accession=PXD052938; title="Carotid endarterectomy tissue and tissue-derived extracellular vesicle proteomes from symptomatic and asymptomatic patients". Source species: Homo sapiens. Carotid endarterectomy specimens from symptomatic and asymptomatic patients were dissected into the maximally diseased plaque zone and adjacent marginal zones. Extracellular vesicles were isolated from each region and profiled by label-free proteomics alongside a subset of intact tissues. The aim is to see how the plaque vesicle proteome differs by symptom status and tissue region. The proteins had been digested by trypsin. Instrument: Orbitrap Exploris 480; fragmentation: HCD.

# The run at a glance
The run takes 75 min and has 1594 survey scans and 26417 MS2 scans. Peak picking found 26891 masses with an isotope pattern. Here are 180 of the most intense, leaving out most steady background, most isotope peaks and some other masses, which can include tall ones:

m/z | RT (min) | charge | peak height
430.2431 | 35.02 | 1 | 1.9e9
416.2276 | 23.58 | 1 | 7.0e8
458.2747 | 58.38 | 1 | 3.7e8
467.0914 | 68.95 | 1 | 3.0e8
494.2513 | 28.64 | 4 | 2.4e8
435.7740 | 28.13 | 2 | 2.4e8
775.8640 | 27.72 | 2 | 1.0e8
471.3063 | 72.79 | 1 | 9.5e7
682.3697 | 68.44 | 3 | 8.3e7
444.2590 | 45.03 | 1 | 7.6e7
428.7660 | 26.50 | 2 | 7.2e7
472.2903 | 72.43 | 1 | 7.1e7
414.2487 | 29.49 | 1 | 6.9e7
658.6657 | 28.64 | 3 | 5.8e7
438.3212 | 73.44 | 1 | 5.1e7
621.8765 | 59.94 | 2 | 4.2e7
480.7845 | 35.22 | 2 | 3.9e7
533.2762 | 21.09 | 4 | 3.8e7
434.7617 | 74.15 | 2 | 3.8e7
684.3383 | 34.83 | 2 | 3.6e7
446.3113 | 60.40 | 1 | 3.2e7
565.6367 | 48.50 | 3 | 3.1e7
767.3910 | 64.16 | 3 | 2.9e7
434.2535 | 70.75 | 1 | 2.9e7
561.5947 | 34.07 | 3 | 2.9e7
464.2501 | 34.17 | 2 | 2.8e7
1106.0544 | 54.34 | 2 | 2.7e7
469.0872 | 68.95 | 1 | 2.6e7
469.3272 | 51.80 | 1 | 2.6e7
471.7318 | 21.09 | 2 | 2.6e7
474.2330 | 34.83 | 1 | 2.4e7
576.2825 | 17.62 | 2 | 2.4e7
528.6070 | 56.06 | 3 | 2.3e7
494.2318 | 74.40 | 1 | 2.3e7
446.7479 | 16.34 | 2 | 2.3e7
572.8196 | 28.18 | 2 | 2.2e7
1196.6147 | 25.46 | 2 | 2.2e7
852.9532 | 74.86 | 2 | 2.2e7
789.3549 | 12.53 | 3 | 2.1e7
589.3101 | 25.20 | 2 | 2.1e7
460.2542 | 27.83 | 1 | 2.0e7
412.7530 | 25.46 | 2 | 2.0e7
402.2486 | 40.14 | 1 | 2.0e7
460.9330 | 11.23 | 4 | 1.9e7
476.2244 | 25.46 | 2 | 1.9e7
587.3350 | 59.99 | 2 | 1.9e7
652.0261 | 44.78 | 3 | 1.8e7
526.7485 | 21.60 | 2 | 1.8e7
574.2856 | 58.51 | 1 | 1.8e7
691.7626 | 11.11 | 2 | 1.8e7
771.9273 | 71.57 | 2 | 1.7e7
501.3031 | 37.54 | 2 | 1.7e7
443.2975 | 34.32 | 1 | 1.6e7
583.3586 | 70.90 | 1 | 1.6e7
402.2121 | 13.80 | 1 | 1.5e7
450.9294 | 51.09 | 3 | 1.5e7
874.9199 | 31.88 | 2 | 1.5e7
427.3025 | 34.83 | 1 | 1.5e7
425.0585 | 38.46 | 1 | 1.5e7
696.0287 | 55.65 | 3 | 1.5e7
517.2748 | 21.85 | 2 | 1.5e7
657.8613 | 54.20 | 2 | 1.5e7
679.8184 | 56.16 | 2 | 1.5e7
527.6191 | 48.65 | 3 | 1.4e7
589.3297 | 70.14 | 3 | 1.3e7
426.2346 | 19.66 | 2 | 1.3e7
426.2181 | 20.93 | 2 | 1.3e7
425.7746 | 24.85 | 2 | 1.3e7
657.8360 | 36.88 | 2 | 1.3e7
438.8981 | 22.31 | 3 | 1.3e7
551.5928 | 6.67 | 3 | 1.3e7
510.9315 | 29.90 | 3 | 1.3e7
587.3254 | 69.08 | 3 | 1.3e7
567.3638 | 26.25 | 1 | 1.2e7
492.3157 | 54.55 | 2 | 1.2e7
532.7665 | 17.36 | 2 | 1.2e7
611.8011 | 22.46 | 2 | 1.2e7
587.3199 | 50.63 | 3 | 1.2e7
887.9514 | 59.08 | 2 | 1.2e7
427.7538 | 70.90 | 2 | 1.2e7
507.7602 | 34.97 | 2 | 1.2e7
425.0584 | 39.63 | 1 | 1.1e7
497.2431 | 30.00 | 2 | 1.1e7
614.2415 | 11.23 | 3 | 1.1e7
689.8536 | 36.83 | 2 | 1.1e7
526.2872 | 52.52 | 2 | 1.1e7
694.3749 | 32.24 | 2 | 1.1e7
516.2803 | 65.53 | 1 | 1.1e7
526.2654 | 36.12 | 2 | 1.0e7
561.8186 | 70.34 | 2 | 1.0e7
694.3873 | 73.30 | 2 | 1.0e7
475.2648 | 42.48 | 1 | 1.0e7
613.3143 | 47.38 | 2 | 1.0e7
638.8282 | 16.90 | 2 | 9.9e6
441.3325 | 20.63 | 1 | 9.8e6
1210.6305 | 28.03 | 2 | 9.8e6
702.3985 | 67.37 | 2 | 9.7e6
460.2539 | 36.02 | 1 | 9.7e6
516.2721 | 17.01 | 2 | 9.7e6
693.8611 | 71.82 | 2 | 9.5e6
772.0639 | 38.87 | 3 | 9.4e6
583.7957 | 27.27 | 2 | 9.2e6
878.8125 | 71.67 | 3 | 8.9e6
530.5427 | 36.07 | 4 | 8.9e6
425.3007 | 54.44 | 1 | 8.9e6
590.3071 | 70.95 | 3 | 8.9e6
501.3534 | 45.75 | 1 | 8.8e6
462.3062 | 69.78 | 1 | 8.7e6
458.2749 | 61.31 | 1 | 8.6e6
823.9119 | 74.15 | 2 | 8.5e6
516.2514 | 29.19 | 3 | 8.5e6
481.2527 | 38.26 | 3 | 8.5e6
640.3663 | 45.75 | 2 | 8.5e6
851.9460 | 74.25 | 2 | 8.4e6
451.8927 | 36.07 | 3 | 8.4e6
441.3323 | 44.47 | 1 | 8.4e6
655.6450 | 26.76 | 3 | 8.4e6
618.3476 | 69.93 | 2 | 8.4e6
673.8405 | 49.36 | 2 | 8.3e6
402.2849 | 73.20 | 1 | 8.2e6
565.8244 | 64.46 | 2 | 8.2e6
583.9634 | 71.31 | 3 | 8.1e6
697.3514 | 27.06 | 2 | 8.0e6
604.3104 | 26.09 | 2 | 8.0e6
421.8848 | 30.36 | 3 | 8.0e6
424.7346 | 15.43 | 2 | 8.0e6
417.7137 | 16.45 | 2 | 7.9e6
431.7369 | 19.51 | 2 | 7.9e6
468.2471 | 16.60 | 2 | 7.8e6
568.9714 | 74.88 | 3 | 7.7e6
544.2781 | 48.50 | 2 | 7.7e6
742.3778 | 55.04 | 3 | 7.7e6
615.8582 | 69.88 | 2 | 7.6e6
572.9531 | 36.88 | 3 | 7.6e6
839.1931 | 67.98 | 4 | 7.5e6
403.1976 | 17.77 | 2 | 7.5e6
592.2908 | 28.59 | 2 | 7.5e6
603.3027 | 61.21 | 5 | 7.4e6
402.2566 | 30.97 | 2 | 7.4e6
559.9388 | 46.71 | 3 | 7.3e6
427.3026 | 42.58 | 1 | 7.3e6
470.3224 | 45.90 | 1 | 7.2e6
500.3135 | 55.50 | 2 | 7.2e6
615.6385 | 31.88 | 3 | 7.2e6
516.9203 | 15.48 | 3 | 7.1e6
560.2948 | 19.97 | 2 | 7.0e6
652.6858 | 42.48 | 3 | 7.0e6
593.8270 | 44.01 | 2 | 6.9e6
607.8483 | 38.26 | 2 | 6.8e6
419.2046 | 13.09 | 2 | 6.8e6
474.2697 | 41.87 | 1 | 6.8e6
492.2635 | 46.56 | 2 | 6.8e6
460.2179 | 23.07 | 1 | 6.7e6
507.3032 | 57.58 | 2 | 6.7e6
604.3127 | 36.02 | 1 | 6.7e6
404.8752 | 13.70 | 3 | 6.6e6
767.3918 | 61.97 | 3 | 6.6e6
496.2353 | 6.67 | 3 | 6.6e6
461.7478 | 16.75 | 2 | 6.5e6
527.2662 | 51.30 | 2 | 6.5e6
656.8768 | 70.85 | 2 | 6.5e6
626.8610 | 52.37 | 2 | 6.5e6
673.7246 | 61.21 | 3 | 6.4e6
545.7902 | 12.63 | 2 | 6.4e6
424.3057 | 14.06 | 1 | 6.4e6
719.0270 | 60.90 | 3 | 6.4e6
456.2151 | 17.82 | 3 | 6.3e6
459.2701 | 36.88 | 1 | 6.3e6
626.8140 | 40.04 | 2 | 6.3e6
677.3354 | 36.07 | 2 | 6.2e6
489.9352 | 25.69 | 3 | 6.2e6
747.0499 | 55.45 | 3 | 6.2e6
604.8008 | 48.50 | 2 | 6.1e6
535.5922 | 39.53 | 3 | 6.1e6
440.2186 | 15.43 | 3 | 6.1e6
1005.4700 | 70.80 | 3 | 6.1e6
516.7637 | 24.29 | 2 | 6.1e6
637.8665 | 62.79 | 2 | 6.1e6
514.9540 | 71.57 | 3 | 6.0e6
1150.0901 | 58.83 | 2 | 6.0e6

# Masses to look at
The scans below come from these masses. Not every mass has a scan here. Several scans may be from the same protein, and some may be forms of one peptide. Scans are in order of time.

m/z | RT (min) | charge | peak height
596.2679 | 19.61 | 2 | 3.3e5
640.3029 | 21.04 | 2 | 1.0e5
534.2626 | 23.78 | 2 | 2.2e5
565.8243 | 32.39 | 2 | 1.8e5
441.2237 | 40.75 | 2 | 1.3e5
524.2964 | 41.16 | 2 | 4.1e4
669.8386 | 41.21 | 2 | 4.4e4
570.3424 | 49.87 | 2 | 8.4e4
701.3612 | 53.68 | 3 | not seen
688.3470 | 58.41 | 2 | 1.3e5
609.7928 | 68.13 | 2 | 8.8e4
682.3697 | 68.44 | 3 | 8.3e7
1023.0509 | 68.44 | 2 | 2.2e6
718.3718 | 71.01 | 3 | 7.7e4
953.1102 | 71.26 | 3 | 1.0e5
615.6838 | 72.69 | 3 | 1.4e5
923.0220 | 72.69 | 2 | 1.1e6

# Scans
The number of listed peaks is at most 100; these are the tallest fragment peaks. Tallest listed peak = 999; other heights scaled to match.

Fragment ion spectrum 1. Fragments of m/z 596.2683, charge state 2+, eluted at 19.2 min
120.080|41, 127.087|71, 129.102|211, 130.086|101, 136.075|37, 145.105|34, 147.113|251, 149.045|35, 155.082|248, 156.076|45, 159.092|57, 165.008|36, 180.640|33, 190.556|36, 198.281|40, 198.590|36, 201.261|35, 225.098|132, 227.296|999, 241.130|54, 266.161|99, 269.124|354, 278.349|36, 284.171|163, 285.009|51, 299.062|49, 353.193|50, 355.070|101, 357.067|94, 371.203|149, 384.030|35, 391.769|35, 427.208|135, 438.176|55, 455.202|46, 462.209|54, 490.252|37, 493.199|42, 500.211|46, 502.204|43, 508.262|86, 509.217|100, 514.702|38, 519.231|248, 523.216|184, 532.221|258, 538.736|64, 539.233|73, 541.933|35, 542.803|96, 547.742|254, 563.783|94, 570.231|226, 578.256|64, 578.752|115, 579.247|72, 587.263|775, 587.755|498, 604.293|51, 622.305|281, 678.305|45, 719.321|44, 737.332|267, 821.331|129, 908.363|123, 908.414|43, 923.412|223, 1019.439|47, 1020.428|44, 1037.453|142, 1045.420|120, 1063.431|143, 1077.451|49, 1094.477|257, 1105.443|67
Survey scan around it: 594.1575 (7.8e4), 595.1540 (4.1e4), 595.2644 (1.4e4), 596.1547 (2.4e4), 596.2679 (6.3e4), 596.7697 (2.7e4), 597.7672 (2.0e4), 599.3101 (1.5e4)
Peak assignments:
- 127.09: a2+
- 129.10: y1-H2O+
- 130.09: y1-NH3+
- 147.11: y1+
- 155.08: b2+
- 159.09: imm. W
- 225.10: HS internal
- 241.13: a3+
- 266.16: y2-H2O+
- 269.12: b3+
- 284.17: y2+
- 353.19: y3-H2O+
- 371.20: y3+
- 427.21: a4+
- 438.18: b4-NH3+
- 455.20: b4+
- 462.21: y7++
- 490.25: y4-H2O+
- 508.26: y4+
- 514.70: b9-NH3++
- 519.23: y8++
- 523.22: b9++
- 538.74: y9-H2O++
- 539.23: y9-NH3++
- 547.74: y9++
- 570.23: b5+
- 587.26: precursor-H2O++
- 587.76: precursor-NH3++
- 604.29: y5-H2O+
- 622.31: y5+
- 719.32: y6-H2O+
- 737.33: y6+
- 821.33: b7+
- 908.36: b8+
- 923.41: y7+
- 1019.44: y8-H2O+
- 1020.43: y8-NH3+
- 1037.45: y8+
- 1045.42: b9+
- 1077.45: y9-NH3+
- 1094.48: y9+
Best candidate: PGNWDNHSHK
Estimated probability: 0.99
Not ruled out: -
Source protein: Lactadherin (MFGE8, Q08431)

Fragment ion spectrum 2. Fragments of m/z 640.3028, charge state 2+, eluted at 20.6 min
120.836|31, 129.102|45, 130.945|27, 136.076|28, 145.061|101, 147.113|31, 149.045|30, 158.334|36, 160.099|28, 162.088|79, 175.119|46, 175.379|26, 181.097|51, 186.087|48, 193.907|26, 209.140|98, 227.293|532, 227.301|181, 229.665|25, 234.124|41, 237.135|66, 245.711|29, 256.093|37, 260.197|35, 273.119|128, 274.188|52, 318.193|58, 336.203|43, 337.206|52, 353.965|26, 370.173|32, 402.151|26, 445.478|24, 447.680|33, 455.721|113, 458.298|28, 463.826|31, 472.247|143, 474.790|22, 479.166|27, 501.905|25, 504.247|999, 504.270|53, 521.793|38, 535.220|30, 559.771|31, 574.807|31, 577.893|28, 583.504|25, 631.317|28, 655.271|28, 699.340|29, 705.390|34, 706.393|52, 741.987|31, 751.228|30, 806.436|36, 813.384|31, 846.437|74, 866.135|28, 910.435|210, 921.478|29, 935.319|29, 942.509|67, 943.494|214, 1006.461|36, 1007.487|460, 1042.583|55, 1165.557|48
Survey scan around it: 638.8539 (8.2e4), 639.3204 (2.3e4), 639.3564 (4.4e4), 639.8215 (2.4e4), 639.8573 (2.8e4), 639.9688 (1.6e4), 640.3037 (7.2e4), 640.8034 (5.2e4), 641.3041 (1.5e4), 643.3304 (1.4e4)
Peak assignments:
- 129.10: y1-H2O+
- 136.08: imm. Y
- 145.06: b2+
- 147.11: y1+
- 186.09: GQ internal
- 256.09: b3-NH3+
- 260.20: y2+
- 273.12: b3+
- 370.17: b4+
- 455.72: y7++
- 472.25: y8-CH4SO++
- 504.25: y8++
- 699.34: y5+
- 813.38: y6+
- 846.44: y7-CH4SO+
- 910.44: y7+
- 943.49: y8-CH4SO+
- 1007.49: y8+
Best candidate: SGQPPNYEM(+15.99)LK
Estimated probability: 0.99
Not ruled out: -
Source protein: Interferon-induced transmembrane protein 3 (IFITM3, Q01628) (or a close relative)

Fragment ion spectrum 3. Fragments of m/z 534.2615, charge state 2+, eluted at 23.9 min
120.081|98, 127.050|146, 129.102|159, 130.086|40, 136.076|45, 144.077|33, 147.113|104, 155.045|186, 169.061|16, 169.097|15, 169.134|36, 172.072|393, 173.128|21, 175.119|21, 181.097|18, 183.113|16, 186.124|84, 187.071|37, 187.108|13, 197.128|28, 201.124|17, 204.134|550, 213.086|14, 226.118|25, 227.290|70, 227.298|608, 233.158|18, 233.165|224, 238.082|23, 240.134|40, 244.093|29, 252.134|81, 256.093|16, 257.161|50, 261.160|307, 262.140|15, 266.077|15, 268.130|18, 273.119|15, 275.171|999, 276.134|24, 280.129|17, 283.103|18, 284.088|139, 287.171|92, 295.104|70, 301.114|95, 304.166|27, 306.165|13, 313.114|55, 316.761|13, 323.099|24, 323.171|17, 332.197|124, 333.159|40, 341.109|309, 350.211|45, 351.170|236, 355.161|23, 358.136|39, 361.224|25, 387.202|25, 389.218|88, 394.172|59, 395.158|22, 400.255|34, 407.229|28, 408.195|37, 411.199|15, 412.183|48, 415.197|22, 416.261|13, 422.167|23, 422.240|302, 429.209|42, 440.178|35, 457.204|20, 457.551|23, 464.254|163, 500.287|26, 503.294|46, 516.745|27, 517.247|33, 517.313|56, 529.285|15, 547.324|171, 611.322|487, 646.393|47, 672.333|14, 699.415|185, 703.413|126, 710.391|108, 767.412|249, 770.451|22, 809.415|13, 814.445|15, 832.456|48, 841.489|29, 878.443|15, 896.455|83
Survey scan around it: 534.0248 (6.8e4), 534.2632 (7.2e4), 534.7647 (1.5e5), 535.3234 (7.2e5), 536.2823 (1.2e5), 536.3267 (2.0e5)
Peak assignments:
- 120.08: imm. F
- 129.10: y1-H2O+
- 130.09: y1-NH3+
- 144.08: a2+
- 147.11: y1+
- 155.05: b2-NH3+
- 172.07: b2+
- 186.12: y2-H2O+
- 187.11: y2-NH3+
- 204.13: y2+
- 273.12: a3+
- 283.10: b3-H2O+
- 284.09: b3-NH3+
- 287.17: y3-CH4SO+
- 301.11: b3+
- 304.17: GVF internal
- 306.17: y5++
- 333.16: y3-H2O+
- 341.11: b4-NH3+
- 351.17: y3+
- 358.14: b4+
- 400.26: y4-CH4SO+
- 408.20: FIM(+15.99) internal
- 429.21: a5+
- 440.18: b5-NH3+
- 457.20: b5+
- 464.25: y4+
- 547.32: y5-CH4SO+
- 611.32: y5+
- 646.39: y6-CH4SO+
- 703.41: y7-CH4SO+
- 710.39: y6+
- 767.41: y7+
- 832.46: y8-CH4SO+
- 878.44: y8-H2O+
- 896.46: y8+
Best candidate: GNEGVFIM(+15.99)GK
Estimated probability: 0.99
Not ruled out: -
Source protein: Beta-sarcoglycan (SGCB, Q16585)
Looks chimeric with: EPAAPVSIQR, 2+, precursor 534.30. Ions: y1+ 175.12, y3+ 416.26, y4+ 503.29, y6+ 699.42, y7+ 770.45, y8+ 841.49

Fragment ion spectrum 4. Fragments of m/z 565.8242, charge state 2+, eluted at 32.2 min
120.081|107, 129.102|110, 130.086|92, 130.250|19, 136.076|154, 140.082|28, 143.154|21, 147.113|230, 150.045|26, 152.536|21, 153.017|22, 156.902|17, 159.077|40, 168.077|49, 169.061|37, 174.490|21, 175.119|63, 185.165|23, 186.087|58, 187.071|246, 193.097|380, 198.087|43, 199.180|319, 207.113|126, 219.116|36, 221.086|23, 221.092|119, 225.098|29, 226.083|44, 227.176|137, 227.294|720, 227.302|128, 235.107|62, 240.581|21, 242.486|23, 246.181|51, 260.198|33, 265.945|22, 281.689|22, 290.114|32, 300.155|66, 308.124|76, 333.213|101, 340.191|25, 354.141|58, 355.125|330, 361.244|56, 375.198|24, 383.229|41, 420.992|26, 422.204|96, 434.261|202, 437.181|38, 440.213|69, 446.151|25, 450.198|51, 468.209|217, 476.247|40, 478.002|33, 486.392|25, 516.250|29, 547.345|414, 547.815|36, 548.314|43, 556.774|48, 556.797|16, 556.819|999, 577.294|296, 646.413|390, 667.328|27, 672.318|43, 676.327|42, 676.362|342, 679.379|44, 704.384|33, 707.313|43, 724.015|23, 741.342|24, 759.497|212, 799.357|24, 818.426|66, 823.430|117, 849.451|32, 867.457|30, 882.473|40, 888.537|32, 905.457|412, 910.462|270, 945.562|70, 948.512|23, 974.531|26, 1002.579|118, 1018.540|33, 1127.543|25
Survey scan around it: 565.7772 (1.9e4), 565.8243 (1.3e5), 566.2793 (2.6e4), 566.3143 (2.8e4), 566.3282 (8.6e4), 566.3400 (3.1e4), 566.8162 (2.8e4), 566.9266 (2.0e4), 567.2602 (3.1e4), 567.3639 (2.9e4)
Peak assignments:
- 129.10: y1-H2O+
- 130.09: y1-NH3+
- 147.11: y1+
- 168.08: b2-H2O+
- 169.06: b2-NH3+
- 186.09: b2+
- 225.10: b3-H2O+
- 226.08: b3-NH3+
- 246.18: y2+
- 300.16: GEL internal
- 333.21: y3+
- 354.14: b4-H2O+
- 355.13: b4-NH3+
- 434.26: y4+
- 468.21: b5-NH3+
- 547.35: y5+
- 556.82: precursor-H2O++
- 646.41: y6+
- 679.38: b7-H2O+
- 759.50: y7+
- 867.46: b9-H2O+
- 888.54: y8+
- 945.56: y9+
- 1002.58: y10+
Best candidate: QGGELVITSVK
Estimated probability: 0.99
Not ruled out: -
Source protein: Secreted frizzled-related protein 2 (SFRP2, Q96HF1)
Looks chimeric with: GYSFVTTAER, 2+, precursor 565.78. Ions: y1+ 175.12, b2+ 221.09, b3+ 308.12, y3+ 375.20, y4+ 476.25, y5+ 577.29, y6+ 676.36, y7+ 823.43, y8+ 910.46

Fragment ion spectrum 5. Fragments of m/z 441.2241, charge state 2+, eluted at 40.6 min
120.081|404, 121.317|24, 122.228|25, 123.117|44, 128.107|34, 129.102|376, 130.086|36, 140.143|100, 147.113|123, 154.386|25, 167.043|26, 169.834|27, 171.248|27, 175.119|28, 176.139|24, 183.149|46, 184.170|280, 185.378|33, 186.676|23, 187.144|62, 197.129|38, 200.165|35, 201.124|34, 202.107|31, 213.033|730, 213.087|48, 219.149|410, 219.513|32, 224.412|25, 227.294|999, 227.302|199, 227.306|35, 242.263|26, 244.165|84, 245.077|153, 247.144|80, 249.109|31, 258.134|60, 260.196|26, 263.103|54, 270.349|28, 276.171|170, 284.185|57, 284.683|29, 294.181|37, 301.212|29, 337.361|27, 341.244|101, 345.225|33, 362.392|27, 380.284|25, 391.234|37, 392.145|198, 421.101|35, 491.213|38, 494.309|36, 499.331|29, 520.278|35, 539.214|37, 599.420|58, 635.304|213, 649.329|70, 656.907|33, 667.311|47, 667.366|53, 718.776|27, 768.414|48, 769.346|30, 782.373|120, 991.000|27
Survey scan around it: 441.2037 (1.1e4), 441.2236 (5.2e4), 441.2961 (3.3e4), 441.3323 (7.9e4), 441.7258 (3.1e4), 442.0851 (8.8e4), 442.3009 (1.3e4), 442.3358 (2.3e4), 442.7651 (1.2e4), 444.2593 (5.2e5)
Peak assignments:
- 120.08: imm. F
- 219.15: a2+
- 244.17: y2+
- 247.14: b2+
- 391.23: y3+
- 392.15: FDE internal
- 491.21: b4+
- 520.28: y4+
- 539.21: FDEF internal
- 635.30: y5+
- 782.37: y6+
Best candidate: VFDEFKP
Estimated probability: 0.80
Not ruled out: -
Source protein: Albumin (ALB, P02768), if the peptide is right

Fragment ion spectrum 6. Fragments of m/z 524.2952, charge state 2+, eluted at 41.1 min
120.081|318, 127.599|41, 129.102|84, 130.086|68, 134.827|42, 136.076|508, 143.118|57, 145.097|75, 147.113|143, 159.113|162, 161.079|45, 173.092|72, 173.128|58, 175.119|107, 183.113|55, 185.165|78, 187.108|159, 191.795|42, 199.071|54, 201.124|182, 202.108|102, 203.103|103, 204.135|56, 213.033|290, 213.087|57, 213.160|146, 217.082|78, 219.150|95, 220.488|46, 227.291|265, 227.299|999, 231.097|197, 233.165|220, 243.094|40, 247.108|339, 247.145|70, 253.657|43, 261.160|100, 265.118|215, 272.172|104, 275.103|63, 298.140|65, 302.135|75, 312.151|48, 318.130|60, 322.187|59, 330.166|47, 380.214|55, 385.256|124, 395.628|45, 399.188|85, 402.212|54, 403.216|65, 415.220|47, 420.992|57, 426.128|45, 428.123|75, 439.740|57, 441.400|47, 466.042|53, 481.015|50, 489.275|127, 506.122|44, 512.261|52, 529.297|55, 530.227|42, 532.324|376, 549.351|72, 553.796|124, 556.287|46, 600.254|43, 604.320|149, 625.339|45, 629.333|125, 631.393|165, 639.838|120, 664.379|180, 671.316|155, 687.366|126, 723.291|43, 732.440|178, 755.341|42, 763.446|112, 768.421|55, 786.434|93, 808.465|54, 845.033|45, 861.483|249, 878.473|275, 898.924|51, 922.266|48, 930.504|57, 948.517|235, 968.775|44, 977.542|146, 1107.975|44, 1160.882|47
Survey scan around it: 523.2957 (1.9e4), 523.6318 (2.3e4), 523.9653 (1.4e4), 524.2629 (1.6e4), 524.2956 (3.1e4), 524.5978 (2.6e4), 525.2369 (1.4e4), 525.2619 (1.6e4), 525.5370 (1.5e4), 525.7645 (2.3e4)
Peak assignments:
- 120.08: imm. F
- 159.11: a2+
- 175.12: y1+
- 187.11: b2+
- 272.17: y2+
- 298.14: b3-H2O+
- 318.13: SET internal
- 330.17: ETV internal
- 385.26: y3+
- 399.19: b4-H2O+
- 532.32: y4+
- 631.39: y5+
- 732.44: y6+
- 861.48: y7+
- 930.50: y8-H2O+
- 948.52: y8+
Best candidate: VSETVFLPR
Estimated probability: 0.99
Not ruled out: -
Source protein: HLA class II histocompatibility antigen, DR alpha chain (HLA-DRA, P01903)

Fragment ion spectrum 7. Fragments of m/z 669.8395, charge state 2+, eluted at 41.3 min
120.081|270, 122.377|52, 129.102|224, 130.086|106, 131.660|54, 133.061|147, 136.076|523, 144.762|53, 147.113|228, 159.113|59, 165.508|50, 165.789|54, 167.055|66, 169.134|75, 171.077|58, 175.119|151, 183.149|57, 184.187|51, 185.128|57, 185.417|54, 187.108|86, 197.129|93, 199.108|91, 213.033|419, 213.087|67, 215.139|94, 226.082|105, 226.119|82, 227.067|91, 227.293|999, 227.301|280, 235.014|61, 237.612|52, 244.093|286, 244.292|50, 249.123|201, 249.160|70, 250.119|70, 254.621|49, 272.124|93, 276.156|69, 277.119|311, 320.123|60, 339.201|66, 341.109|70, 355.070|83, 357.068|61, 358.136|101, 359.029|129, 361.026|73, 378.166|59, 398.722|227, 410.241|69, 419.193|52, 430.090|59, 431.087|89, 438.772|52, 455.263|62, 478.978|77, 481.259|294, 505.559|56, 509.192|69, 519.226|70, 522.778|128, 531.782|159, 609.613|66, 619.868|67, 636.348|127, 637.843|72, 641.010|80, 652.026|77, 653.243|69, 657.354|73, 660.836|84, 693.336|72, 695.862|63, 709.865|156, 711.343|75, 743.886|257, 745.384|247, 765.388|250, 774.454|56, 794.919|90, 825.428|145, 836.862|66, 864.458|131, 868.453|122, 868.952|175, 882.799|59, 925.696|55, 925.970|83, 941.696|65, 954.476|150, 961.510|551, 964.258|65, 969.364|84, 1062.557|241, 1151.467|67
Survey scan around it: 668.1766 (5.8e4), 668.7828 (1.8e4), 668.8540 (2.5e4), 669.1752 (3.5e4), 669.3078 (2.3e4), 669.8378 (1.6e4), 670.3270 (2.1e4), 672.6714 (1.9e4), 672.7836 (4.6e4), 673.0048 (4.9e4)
Peak assignments:
- 120.08: imm. F
- 136.08: imm. Y
- 175.12: y1+
- 249.12: a2+
- 277.12: b2+
- 378.17: b3+
- 481.26: y8++
- 522.78: y9-H2O++
- 531.78: y9++
- 636.35: y5+
- 660.84: precursor-H2O++
- 765.39: y6+
- 864.46: y7+
- 961.51: y8+
- 1062.56: y9+
Best candidate: FETPVEAQYVR
Estimated probability: 0.99
Not ruled out: -
Source protein: Lactadherin (MFGE8, Q08431)

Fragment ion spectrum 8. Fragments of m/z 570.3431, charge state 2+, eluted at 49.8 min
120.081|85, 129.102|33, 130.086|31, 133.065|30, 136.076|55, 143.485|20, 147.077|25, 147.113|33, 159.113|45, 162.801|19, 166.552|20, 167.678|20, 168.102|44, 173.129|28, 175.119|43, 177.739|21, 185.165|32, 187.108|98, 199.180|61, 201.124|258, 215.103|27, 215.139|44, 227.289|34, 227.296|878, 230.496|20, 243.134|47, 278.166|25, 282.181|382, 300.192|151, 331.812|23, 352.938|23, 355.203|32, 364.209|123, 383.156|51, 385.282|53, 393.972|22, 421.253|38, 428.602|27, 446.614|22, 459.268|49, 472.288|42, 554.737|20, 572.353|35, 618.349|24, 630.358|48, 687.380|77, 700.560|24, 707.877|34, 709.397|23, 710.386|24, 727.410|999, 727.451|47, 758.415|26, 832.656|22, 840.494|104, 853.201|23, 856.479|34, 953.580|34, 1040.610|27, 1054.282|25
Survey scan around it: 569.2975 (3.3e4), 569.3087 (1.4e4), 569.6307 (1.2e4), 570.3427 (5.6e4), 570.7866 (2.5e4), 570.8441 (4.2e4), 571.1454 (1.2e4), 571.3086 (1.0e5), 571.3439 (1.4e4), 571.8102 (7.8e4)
Peak assignments:
- 159.11: a2+
- 173.13: SI-CO internal
- 175.12: y1+
- 187.11: b2+
- 201.12: SI internal
- 278.17: y5-H2O++
- 282.18: b3-H2O+
- 300.19: b3+
- 355.20: y7-H2O++
- 364.21: y7++
- 472.29: y4+
- 630.36: y6+
- 709.40: y7-H2O+
- 710.39: y7-NH3+
- 727.41: y7+
- 840.49: y8+
- 953.58: y9+
- 1040.61: y10+
Best candidate: VSILPGTPLSR
Estimated probability: 0.99
Not ruled out: -
Source protein: Calcium-activated potassium channel subunit alpha-1 (KCNMA1, Q12791)

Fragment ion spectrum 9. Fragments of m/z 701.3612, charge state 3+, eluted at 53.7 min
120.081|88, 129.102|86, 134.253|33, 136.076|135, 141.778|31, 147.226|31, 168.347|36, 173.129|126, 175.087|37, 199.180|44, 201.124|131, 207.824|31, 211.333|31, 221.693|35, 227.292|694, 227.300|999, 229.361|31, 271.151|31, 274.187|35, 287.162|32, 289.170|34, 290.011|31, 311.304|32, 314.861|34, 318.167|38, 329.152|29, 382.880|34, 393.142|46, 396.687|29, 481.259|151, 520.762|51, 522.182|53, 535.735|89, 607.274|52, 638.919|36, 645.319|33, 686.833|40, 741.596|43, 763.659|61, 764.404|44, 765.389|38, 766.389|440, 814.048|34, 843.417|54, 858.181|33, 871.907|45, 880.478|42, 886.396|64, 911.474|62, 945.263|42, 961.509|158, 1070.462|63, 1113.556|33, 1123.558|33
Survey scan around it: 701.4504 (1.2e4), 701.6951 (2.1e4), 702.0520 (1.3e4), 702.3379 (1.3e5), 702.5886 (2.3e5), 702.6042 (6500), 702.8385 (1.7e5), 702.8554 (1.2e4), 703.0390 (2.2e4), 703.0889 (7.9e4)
Peak assignments:
- 120.08: imm. F
- 136.08: imm. Y
- 274.19: y2+
- 481.26: y8++
- 520.76: b9++
- 764.40: b7+
- 765.39: y6+
- 911.47: b8+
- 961.51: y8+
- 1123.56: b10-H2O+
Best candidate: NAVH(+15.99)VNLFETPVEAQYVR
Estimated probability: 0.35
Not ruled out: -
Source protein: Lactadherin (MFGE8, Q08431), if the peptide is right

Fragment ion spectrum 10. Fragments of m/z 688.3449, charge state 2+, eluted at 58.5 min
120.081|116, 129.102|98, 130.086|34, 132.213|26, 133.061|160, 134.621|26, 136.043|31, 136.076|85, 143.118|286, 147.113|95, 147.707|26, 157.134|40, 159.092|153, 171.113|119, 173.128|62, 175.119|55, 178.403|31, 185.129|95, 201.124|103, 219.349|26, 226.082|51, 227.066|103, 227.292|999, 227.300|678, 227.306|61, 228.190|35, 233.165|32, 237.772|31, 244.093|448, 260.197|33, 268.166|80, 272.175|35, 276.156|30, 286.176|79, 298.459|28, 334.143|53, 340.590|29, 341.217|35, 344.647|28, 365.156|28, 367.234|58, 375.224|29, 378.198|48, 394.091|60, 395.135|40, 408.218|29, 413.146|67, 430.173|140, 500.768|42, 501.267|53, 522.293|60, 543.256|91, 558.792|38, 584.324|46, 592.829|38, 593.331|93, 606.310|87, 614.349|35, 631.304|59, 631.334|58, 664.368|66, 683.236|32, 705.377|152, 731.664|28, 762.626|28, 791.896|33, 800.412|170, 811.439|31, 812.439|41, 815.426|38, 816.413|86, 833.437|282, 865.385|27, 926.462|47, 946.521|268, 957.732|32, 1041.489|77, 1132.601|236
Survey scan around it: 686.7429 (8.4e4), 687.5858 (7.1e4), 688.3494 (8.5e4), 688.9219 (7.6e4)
Peak assignments:
- 129.10: y1-H2O+
- 130.09: y1-NH3+
- 147.11: y1+
- 159.09: imm. W
- 226.08: b2-H2O+
- 227.07: b2-NH3+
- 244.09: b2+
- 341.22: LQV internal
- 378.20: y4+
- 408.22: y8-H2O++
- 413.15: b3-NH3+
- 430.17: b3+
- 543.26: b4+
- 606.31: y6+
- 705.38: y7+
- 815.43: y8-H2O+
- 816.41: y8-NH3+
- 833.44: y8+
- 946.52: y9+
- 1132.60: y10+
Best candidate: DQWLQVDLGSSK
Estimated probability: 0.99
Not ruled out: -
Source protein: Lactadherin (MFGE8, Q08431)

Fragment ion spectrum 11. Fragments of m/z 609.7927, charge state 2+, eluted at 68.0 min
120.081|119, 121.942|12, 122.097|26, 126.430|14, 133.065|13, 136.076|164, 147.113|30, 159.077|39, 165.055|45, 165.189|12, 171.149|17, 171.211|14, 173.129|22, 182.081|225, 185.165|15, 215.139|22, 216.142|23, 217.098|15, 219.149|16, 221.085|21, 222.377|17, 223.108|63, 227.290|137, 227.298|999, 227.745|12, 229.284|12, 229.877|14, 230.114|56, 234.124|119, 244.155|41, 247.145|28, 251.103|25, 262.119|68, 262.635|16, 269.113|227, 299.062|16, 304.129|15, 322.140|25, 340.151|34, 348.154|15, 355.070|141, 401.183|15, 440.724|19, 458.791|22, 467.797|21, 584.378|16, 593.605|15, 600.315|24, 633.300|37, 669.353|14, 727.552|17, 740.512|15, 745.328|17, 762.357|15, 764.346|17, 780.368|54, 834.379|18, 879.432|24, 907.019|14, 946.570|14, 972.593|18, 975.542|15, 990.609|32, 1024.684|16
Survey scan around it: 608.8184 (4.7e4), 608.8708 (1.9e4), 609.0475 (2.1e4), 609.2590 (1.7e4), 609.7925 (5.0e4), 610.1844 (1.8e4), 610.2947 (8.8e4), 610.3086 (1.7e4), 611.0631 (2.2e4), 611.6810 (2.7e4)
Peak assignments:
- 120.08: imm. F
- 136.08: imm. Y
- 182.08: y1+
- 234.12: a2+
- 251.10: y2-H2O+
- 262.12: b2+
- 269.11: y2+
- 322.14: y3-H2O+
- 340.15: y3+
- 633.30: b6+
- 762.36: b7-H2O+
- 780.37: b7+
- 879.43: b8+
Best candidate: NFGSVQFVASY
Estimated probability: 0.99
Not ruled out: -
Source protein: Lactadherin (MFGE8, Q08431)

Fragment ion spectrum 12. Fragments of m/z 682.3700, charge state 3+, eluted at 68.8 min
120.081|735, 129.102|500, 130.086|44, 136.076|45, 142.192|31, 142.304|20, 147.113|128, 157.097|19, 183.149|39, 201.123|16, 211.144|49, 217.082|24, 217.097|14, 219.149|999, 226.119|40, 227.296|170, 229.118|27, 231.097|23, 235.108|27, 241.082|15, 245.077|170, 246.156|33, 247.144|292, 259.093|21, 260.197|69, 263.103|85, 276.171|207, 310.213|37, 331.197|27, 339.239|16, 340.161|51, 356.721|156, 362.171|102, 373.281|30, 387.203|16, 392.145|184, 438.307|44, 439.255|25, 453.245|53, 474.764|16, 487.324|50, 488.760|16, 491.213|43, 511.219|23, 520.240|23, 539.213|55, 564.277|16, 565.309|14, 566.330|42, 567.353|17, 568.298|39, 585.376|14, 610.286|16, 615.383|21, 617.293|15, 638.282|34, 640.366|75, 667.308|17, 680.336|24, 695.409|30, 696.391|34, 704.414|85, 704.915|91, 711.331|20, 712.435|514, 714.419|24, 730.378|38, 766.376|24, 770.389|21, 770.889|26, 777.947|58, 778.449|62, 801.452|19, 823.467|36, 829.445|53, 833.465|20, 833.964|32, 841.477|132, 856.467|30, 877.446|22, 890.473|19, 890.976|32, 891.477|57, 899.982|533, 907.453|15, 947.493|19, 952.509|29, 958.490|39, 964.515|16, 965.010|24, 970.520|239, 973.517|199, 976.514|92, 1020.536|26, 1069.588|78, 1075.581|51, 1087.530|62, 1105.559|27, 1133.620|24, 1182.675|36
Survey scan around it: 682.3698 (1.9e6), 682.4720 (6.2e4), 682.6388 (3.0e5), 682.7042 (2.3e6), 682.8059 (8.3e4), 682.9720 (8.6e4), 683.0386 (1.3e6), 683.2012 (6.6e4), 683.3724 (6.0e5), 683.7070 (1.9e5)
Peak assignments:
- 120.08: imm. F
- 129.10: y1-H2O+
- 130.09: y1-NH3+
- 147.11: y1+
- 183.15: PL-CO internal
- 201.12: VE-CO internal
- 211.14: PL internal
- 217.08: DE-CO internal
- 219.15: a2+
- 226.12: PQ internal
- 229.12: VE internal
- 231.10: EE-CO internal
- 235.11: FD-CO internal
- 241.08: EE-H2O internal
- 245.08: DE internal
- 247.14: b2+
- 259.09: EE internal
- 260.20: y2+
- 263.10: FD internal
- 276.17: FK internal
- 310.21: PLV internal
- 339.24: KPL internal
- 340.16: PQN internal
- 356.72: y6++
- 362.17: b3+
- 373.28: y3+
- 392.15: FDE internal
- 438.31: KPLV internal
- 439.26: PLVE internal
- 453.25: PQNL internal
- 487.32: y4+
- 488.76: b8++
- 491.21: b4+
- 520.24: DEFK internal
- 539.21: FDEF internal
- 566.33: PQNLI internal
- 568.30: PLVEE internal
- 610.29: a5+
- 615.38: y5+
- 638.28: b5+
- 640.37: y11++
- 695.41: y6-NH3+
- 704.41: y12++
- 704.92: y12++ M+1
- 712.44: y6+
- 766.38: b6+
- 770.89: b13-H2O++
- 777.95: y13++
- 778.45: y13++ M+1
- 823.47: y7-H2O+
- 833.47: y14-H2O++
- 833.96: y14-NH3++
- 841.48: y7+
- 890.98: y15-H2O++
- 891.48: y15-NH3++
- 899.98: y15++
- 952.51: y8-H2O+
- 964.52: y16-H2O++
- 965.01: y16-NH3++
- 970.52: y8+
- 973.52: y16++
- 976.51: b8+
- 1069.59: y9+
- 1075.58: b9+
- 1182.68: y10+
Best candidate: VFDEFKPLVEEPQNLIK
Estimated probability: 0.99
Not ruled out: -
Source protein: Albumin (ALB, P02768)

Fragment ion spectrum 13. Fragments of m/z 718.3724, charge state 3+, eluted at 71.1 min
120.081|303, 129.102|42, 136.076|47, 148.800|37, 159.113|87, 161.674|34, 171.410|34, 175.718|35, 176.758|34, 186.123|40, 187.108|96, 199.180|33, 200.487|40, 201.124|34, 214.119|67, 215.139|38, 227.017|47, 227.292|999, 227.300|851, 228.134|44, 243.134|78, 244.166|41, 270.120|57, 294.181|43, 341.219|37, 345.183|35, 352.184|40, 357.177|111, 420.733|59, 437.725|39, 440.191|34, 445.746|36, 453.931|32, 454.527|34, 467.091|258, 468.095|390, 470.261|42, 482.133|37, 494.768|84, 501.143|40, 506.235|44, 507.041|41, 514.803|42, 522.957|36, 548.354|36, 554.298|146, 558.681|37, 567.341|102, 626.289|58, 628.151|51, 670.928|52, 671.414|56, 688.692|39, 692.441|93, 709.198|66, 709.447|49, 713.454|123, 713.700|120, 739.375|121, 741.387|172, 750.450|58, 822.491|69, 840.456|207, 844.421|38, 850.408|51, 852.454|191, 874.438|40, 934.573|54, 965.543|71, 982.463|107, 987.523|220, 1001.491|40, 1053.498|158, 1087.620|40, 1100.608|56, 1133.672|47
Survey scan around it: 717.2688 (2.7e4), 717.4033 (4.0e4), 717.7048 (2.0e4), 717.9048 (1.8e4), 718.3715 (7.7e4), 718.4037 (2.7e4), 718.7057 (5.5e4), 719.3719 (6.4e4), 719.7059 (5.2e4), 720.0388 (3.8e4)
Peak assignments:
- 120.08: imm. F
- 129.10: y1-H2O+
- 136.08: imm. Y
- 294.18: y2+
- 420.73: b7++
- 554.30: y4+
- 739.38: y6+
- 741.39: b6+
- 840.46: b7+
- 850.41: y7-NH3+
- 982.46: y8+
- 987.52: b8+
- 1053.50: y9+
- 1100.61: b9+
Best candidate: ERNDLIVFLADQNAPYFK
Estimated probability: 0.90
Not ruled out: -
Source protein: T-cell immunomodulatory protein (ITFG1, Q8TB96)

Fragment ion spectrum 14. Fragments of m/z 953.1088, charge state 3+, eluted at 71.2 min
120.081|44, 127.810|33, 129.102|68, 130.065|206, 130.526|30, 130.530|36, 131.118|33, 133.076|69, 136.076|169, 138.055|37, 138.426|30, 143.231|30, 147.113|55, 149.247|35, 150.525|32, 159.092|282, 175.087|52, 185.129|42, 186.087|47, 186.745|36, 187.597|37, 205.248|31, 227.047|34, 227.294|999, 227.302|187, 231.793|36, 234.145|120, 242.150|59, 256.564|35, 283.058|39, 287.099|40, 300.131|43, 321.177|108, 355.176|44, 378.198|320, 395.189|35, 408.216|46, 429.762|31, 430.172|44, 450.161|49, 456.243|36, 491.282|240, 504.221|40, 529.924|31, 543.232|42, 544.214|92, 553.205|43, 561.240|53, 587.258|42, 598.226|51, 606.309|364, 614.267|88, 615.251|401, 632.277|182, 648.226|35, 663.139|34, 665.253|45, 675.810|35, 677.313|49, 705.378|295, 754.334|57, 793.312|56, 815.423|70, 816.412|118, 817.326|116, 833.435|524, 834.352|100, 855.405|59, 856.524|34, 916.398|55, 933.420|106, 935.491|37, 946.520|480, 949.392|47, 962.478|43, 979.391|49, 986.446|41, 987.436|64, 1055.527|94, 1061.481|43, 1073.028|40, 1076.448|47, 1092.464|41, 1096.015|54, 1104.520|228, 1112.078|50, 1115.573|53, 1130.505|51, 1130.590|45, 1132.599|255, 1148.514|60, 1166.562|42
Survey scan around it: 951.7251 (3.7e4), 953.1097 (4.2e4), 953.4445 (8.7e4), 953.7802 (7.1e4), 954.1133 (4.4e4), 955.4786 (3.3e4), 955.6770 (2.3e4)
Compared with scan 10, this peptide measures about 1481.63 Da heavier. The peaks in common include scan 10's y1+, y4+, y6+, y7+, y8+, y9+ and y10+.
Peak assignments:
- 120.08: imm. F
- 129.10: y1-H2O+
- 136.08: imm. Y
- 147.11: y1+
- 159.09: imm. W
- 186.09: b2+
- 234.15: y2+
- 242.15: LQ internal
- 287.10: GND internal
- 300.13: b3+
- 321.18: y3+
- 378.20: y4+
- 408.22: y8-H2O++
- 430.17: b4-NH3+
- 450.16: YGND internal
- 456.24: LQVD internal
- 491.28: y5+
- 543.23: b5-H2O+
- 544.21: b5-NH3+
- 561.24: b5+
- 606.31: y6+
- 614.27: b6-H2O+
- 615.25: b6-NH3+
- 632.28: b6+
- 705.38: y7+
- 815.42: y8-H2O+
- 816.41: y8-NH3+
- 817.33: b7-NH3+
- 833.44: y8+
- 834.35: b7+
- 855.41: y15++
- 916.40: b8-NH3+
- 933.42: b8+
- 946.52: y9+
- 986.45: b9-H2O+
- 987.44: b9-NH3+
- 1061.48: b10+
- 1104.52: y20-H2O++
- 1115.57: y10-NH3+
- 1130.51: b11-H2O+
- 1132.60: y10+
- 1148.51: b11+
Best candidate: QGNFNAW(+15.99)VAGSYGNDQWLQVDLGSSK
Estimated probability: 0.90
Not ruled out: -
Source protein: Lactadherin (MFGE8, Q08431)

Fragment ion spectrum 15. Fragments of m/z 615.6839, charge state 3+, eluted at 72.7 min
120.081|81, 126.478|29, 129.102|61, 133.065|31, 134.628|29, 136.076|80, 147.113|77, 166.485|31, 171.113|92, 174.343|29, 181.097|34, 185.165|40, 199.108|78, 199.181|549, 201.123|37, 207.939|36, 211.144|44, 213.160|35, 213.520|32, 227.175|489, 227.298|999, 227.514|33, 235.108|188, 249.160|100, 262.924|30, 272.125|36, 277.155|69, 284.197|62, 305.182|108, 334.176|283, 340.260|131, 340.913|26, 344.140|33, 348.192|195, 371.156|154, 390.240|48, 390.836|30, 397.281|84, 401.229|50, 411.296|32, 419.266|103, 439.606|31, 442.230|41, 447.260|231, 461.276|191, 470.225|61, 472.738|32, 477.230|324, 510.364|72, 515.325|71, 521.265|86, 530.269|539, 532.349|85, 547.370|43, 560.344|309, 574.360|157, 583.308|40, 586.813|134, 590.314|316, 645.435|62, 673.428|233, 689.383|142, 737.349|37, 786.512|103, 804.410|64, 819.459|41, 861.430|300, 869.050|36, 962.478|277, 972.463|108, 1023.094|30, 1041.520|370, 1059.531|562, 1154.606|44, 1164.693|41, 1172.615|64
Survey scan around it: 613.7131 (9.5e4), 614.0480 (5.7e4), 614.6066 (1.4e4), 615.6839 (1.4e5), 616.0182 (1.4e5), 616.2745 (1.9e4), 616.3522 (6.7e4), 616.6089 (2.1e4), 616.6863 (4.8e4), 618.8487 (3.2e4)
Peak assignments:
- 129.10: y1-H2O+
- 136.08: imm. Y
- 147.11: y1+
- 171.11: AV internal
- 181.10: PT-H2O internal
- 185.17: VL-CO internal
- 199.11: PT internal
- 199.18: a2+
- 201.12: y2-NH3+
- 211.14: LP internal
- 213.16: VL internal
- 227.18: b2+
- 235.11: YA internal
- 249.16: IY-CO internal
- 272.13: GDV internal
- 277.16: IY internal
- 284.20: AVL internal
- 305.18: y3+
- 334.18: YAV internal
- 340.26: b3+
- 348.19: IYA internal
- 371.16: PTGD internal
- 390.24: LIY internal
- 447.26: IYAV internal
- 461.28: LIYA internal
- 470.23: PTGDV internal
- 472.74: y10-H2O++
- 477.23: y5+
- 521.27: y11-H2O++
- 530.27: y11++
- 574.36: b5+
- 583.31: PTGDVI internal
- 586.81: y12++
- 590.31: y6+
- 645.44: a6+
- 673.43: b6+
- 689.38: y7+
- 786.51: b7+
- 804.41: y8+
- 861.43: y9+
- 962.48: y10+
- 1041.52: y11-H2O+
- 1059.53: y11+
- 1154.61: y12-H2O+
- 1172.62: y12+
Best candidate: LLIYAVLPTGDVIGDSAK
Estimated probability: 0.99
Not ruled out: -
Source protein: Alpha-2-macroglobulin (A2M, P01023)

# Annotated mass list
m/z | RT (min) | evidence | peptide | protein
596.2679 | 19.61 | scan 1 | PGNWDNHSHK | MFGE8
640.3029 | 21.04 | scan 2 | SGQPPNYEM(+15.99)LK | IFITM3 (or a close relative)
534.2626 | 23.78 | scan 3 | GNEGVFIM(+15.99)GK | SGCB
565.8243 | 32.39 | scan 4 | QGGELVITSVK | SFRP2
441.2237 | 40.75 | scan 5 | VFDEFKP (uncertain) | ALB, if the peptide is right
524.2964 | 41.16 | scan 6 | VSETVFLPR | HLA-DRA
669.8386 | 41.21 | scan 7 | FETPVEAQYVR | MFGE8
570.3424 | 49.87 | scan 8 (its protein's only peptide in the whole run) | VSILPGTPLSR | KCNMA1 (rests on one peptide)
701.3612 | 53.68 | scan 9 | NAVH(+15.99)VNLFETPVEAQYVR (only a guess) | MFGE8, if the peptide is right
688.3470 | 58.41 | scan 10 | DQWLQVDLGSSK | MFGE8
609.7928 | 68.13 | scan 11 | NFGSVQFVASY | MFGE8
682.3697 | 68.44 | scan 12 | VFDEFKPLVEEPQNLIK | ALB
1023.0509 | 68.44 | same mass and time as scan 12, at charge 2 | VFDEFKPLVEEPQNLIK | ALB
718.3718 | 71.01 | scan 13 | ERNDLIVFLADQNAPYFK | ITFG1
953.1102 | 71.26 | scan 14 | QGNFNAW(+15.99)VAGSYGNDQWLQVDLGSSK | MFGE8
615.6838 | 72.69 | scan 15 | LLIYAVLPTGDVIGDSAK | A2M
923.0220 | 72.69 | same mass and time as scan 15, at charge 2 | LLIYAVLPTGDVIGDSAK | A2M

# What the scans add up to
- Scans 1, 7, 10, 11 and 14: 5 peptides of Lactadherin (MFGE8, Q08431). These scans cover residues 196-206, 272-297, 309-319 and 345-354 of its 387 residues. Scan 9 may belong here too.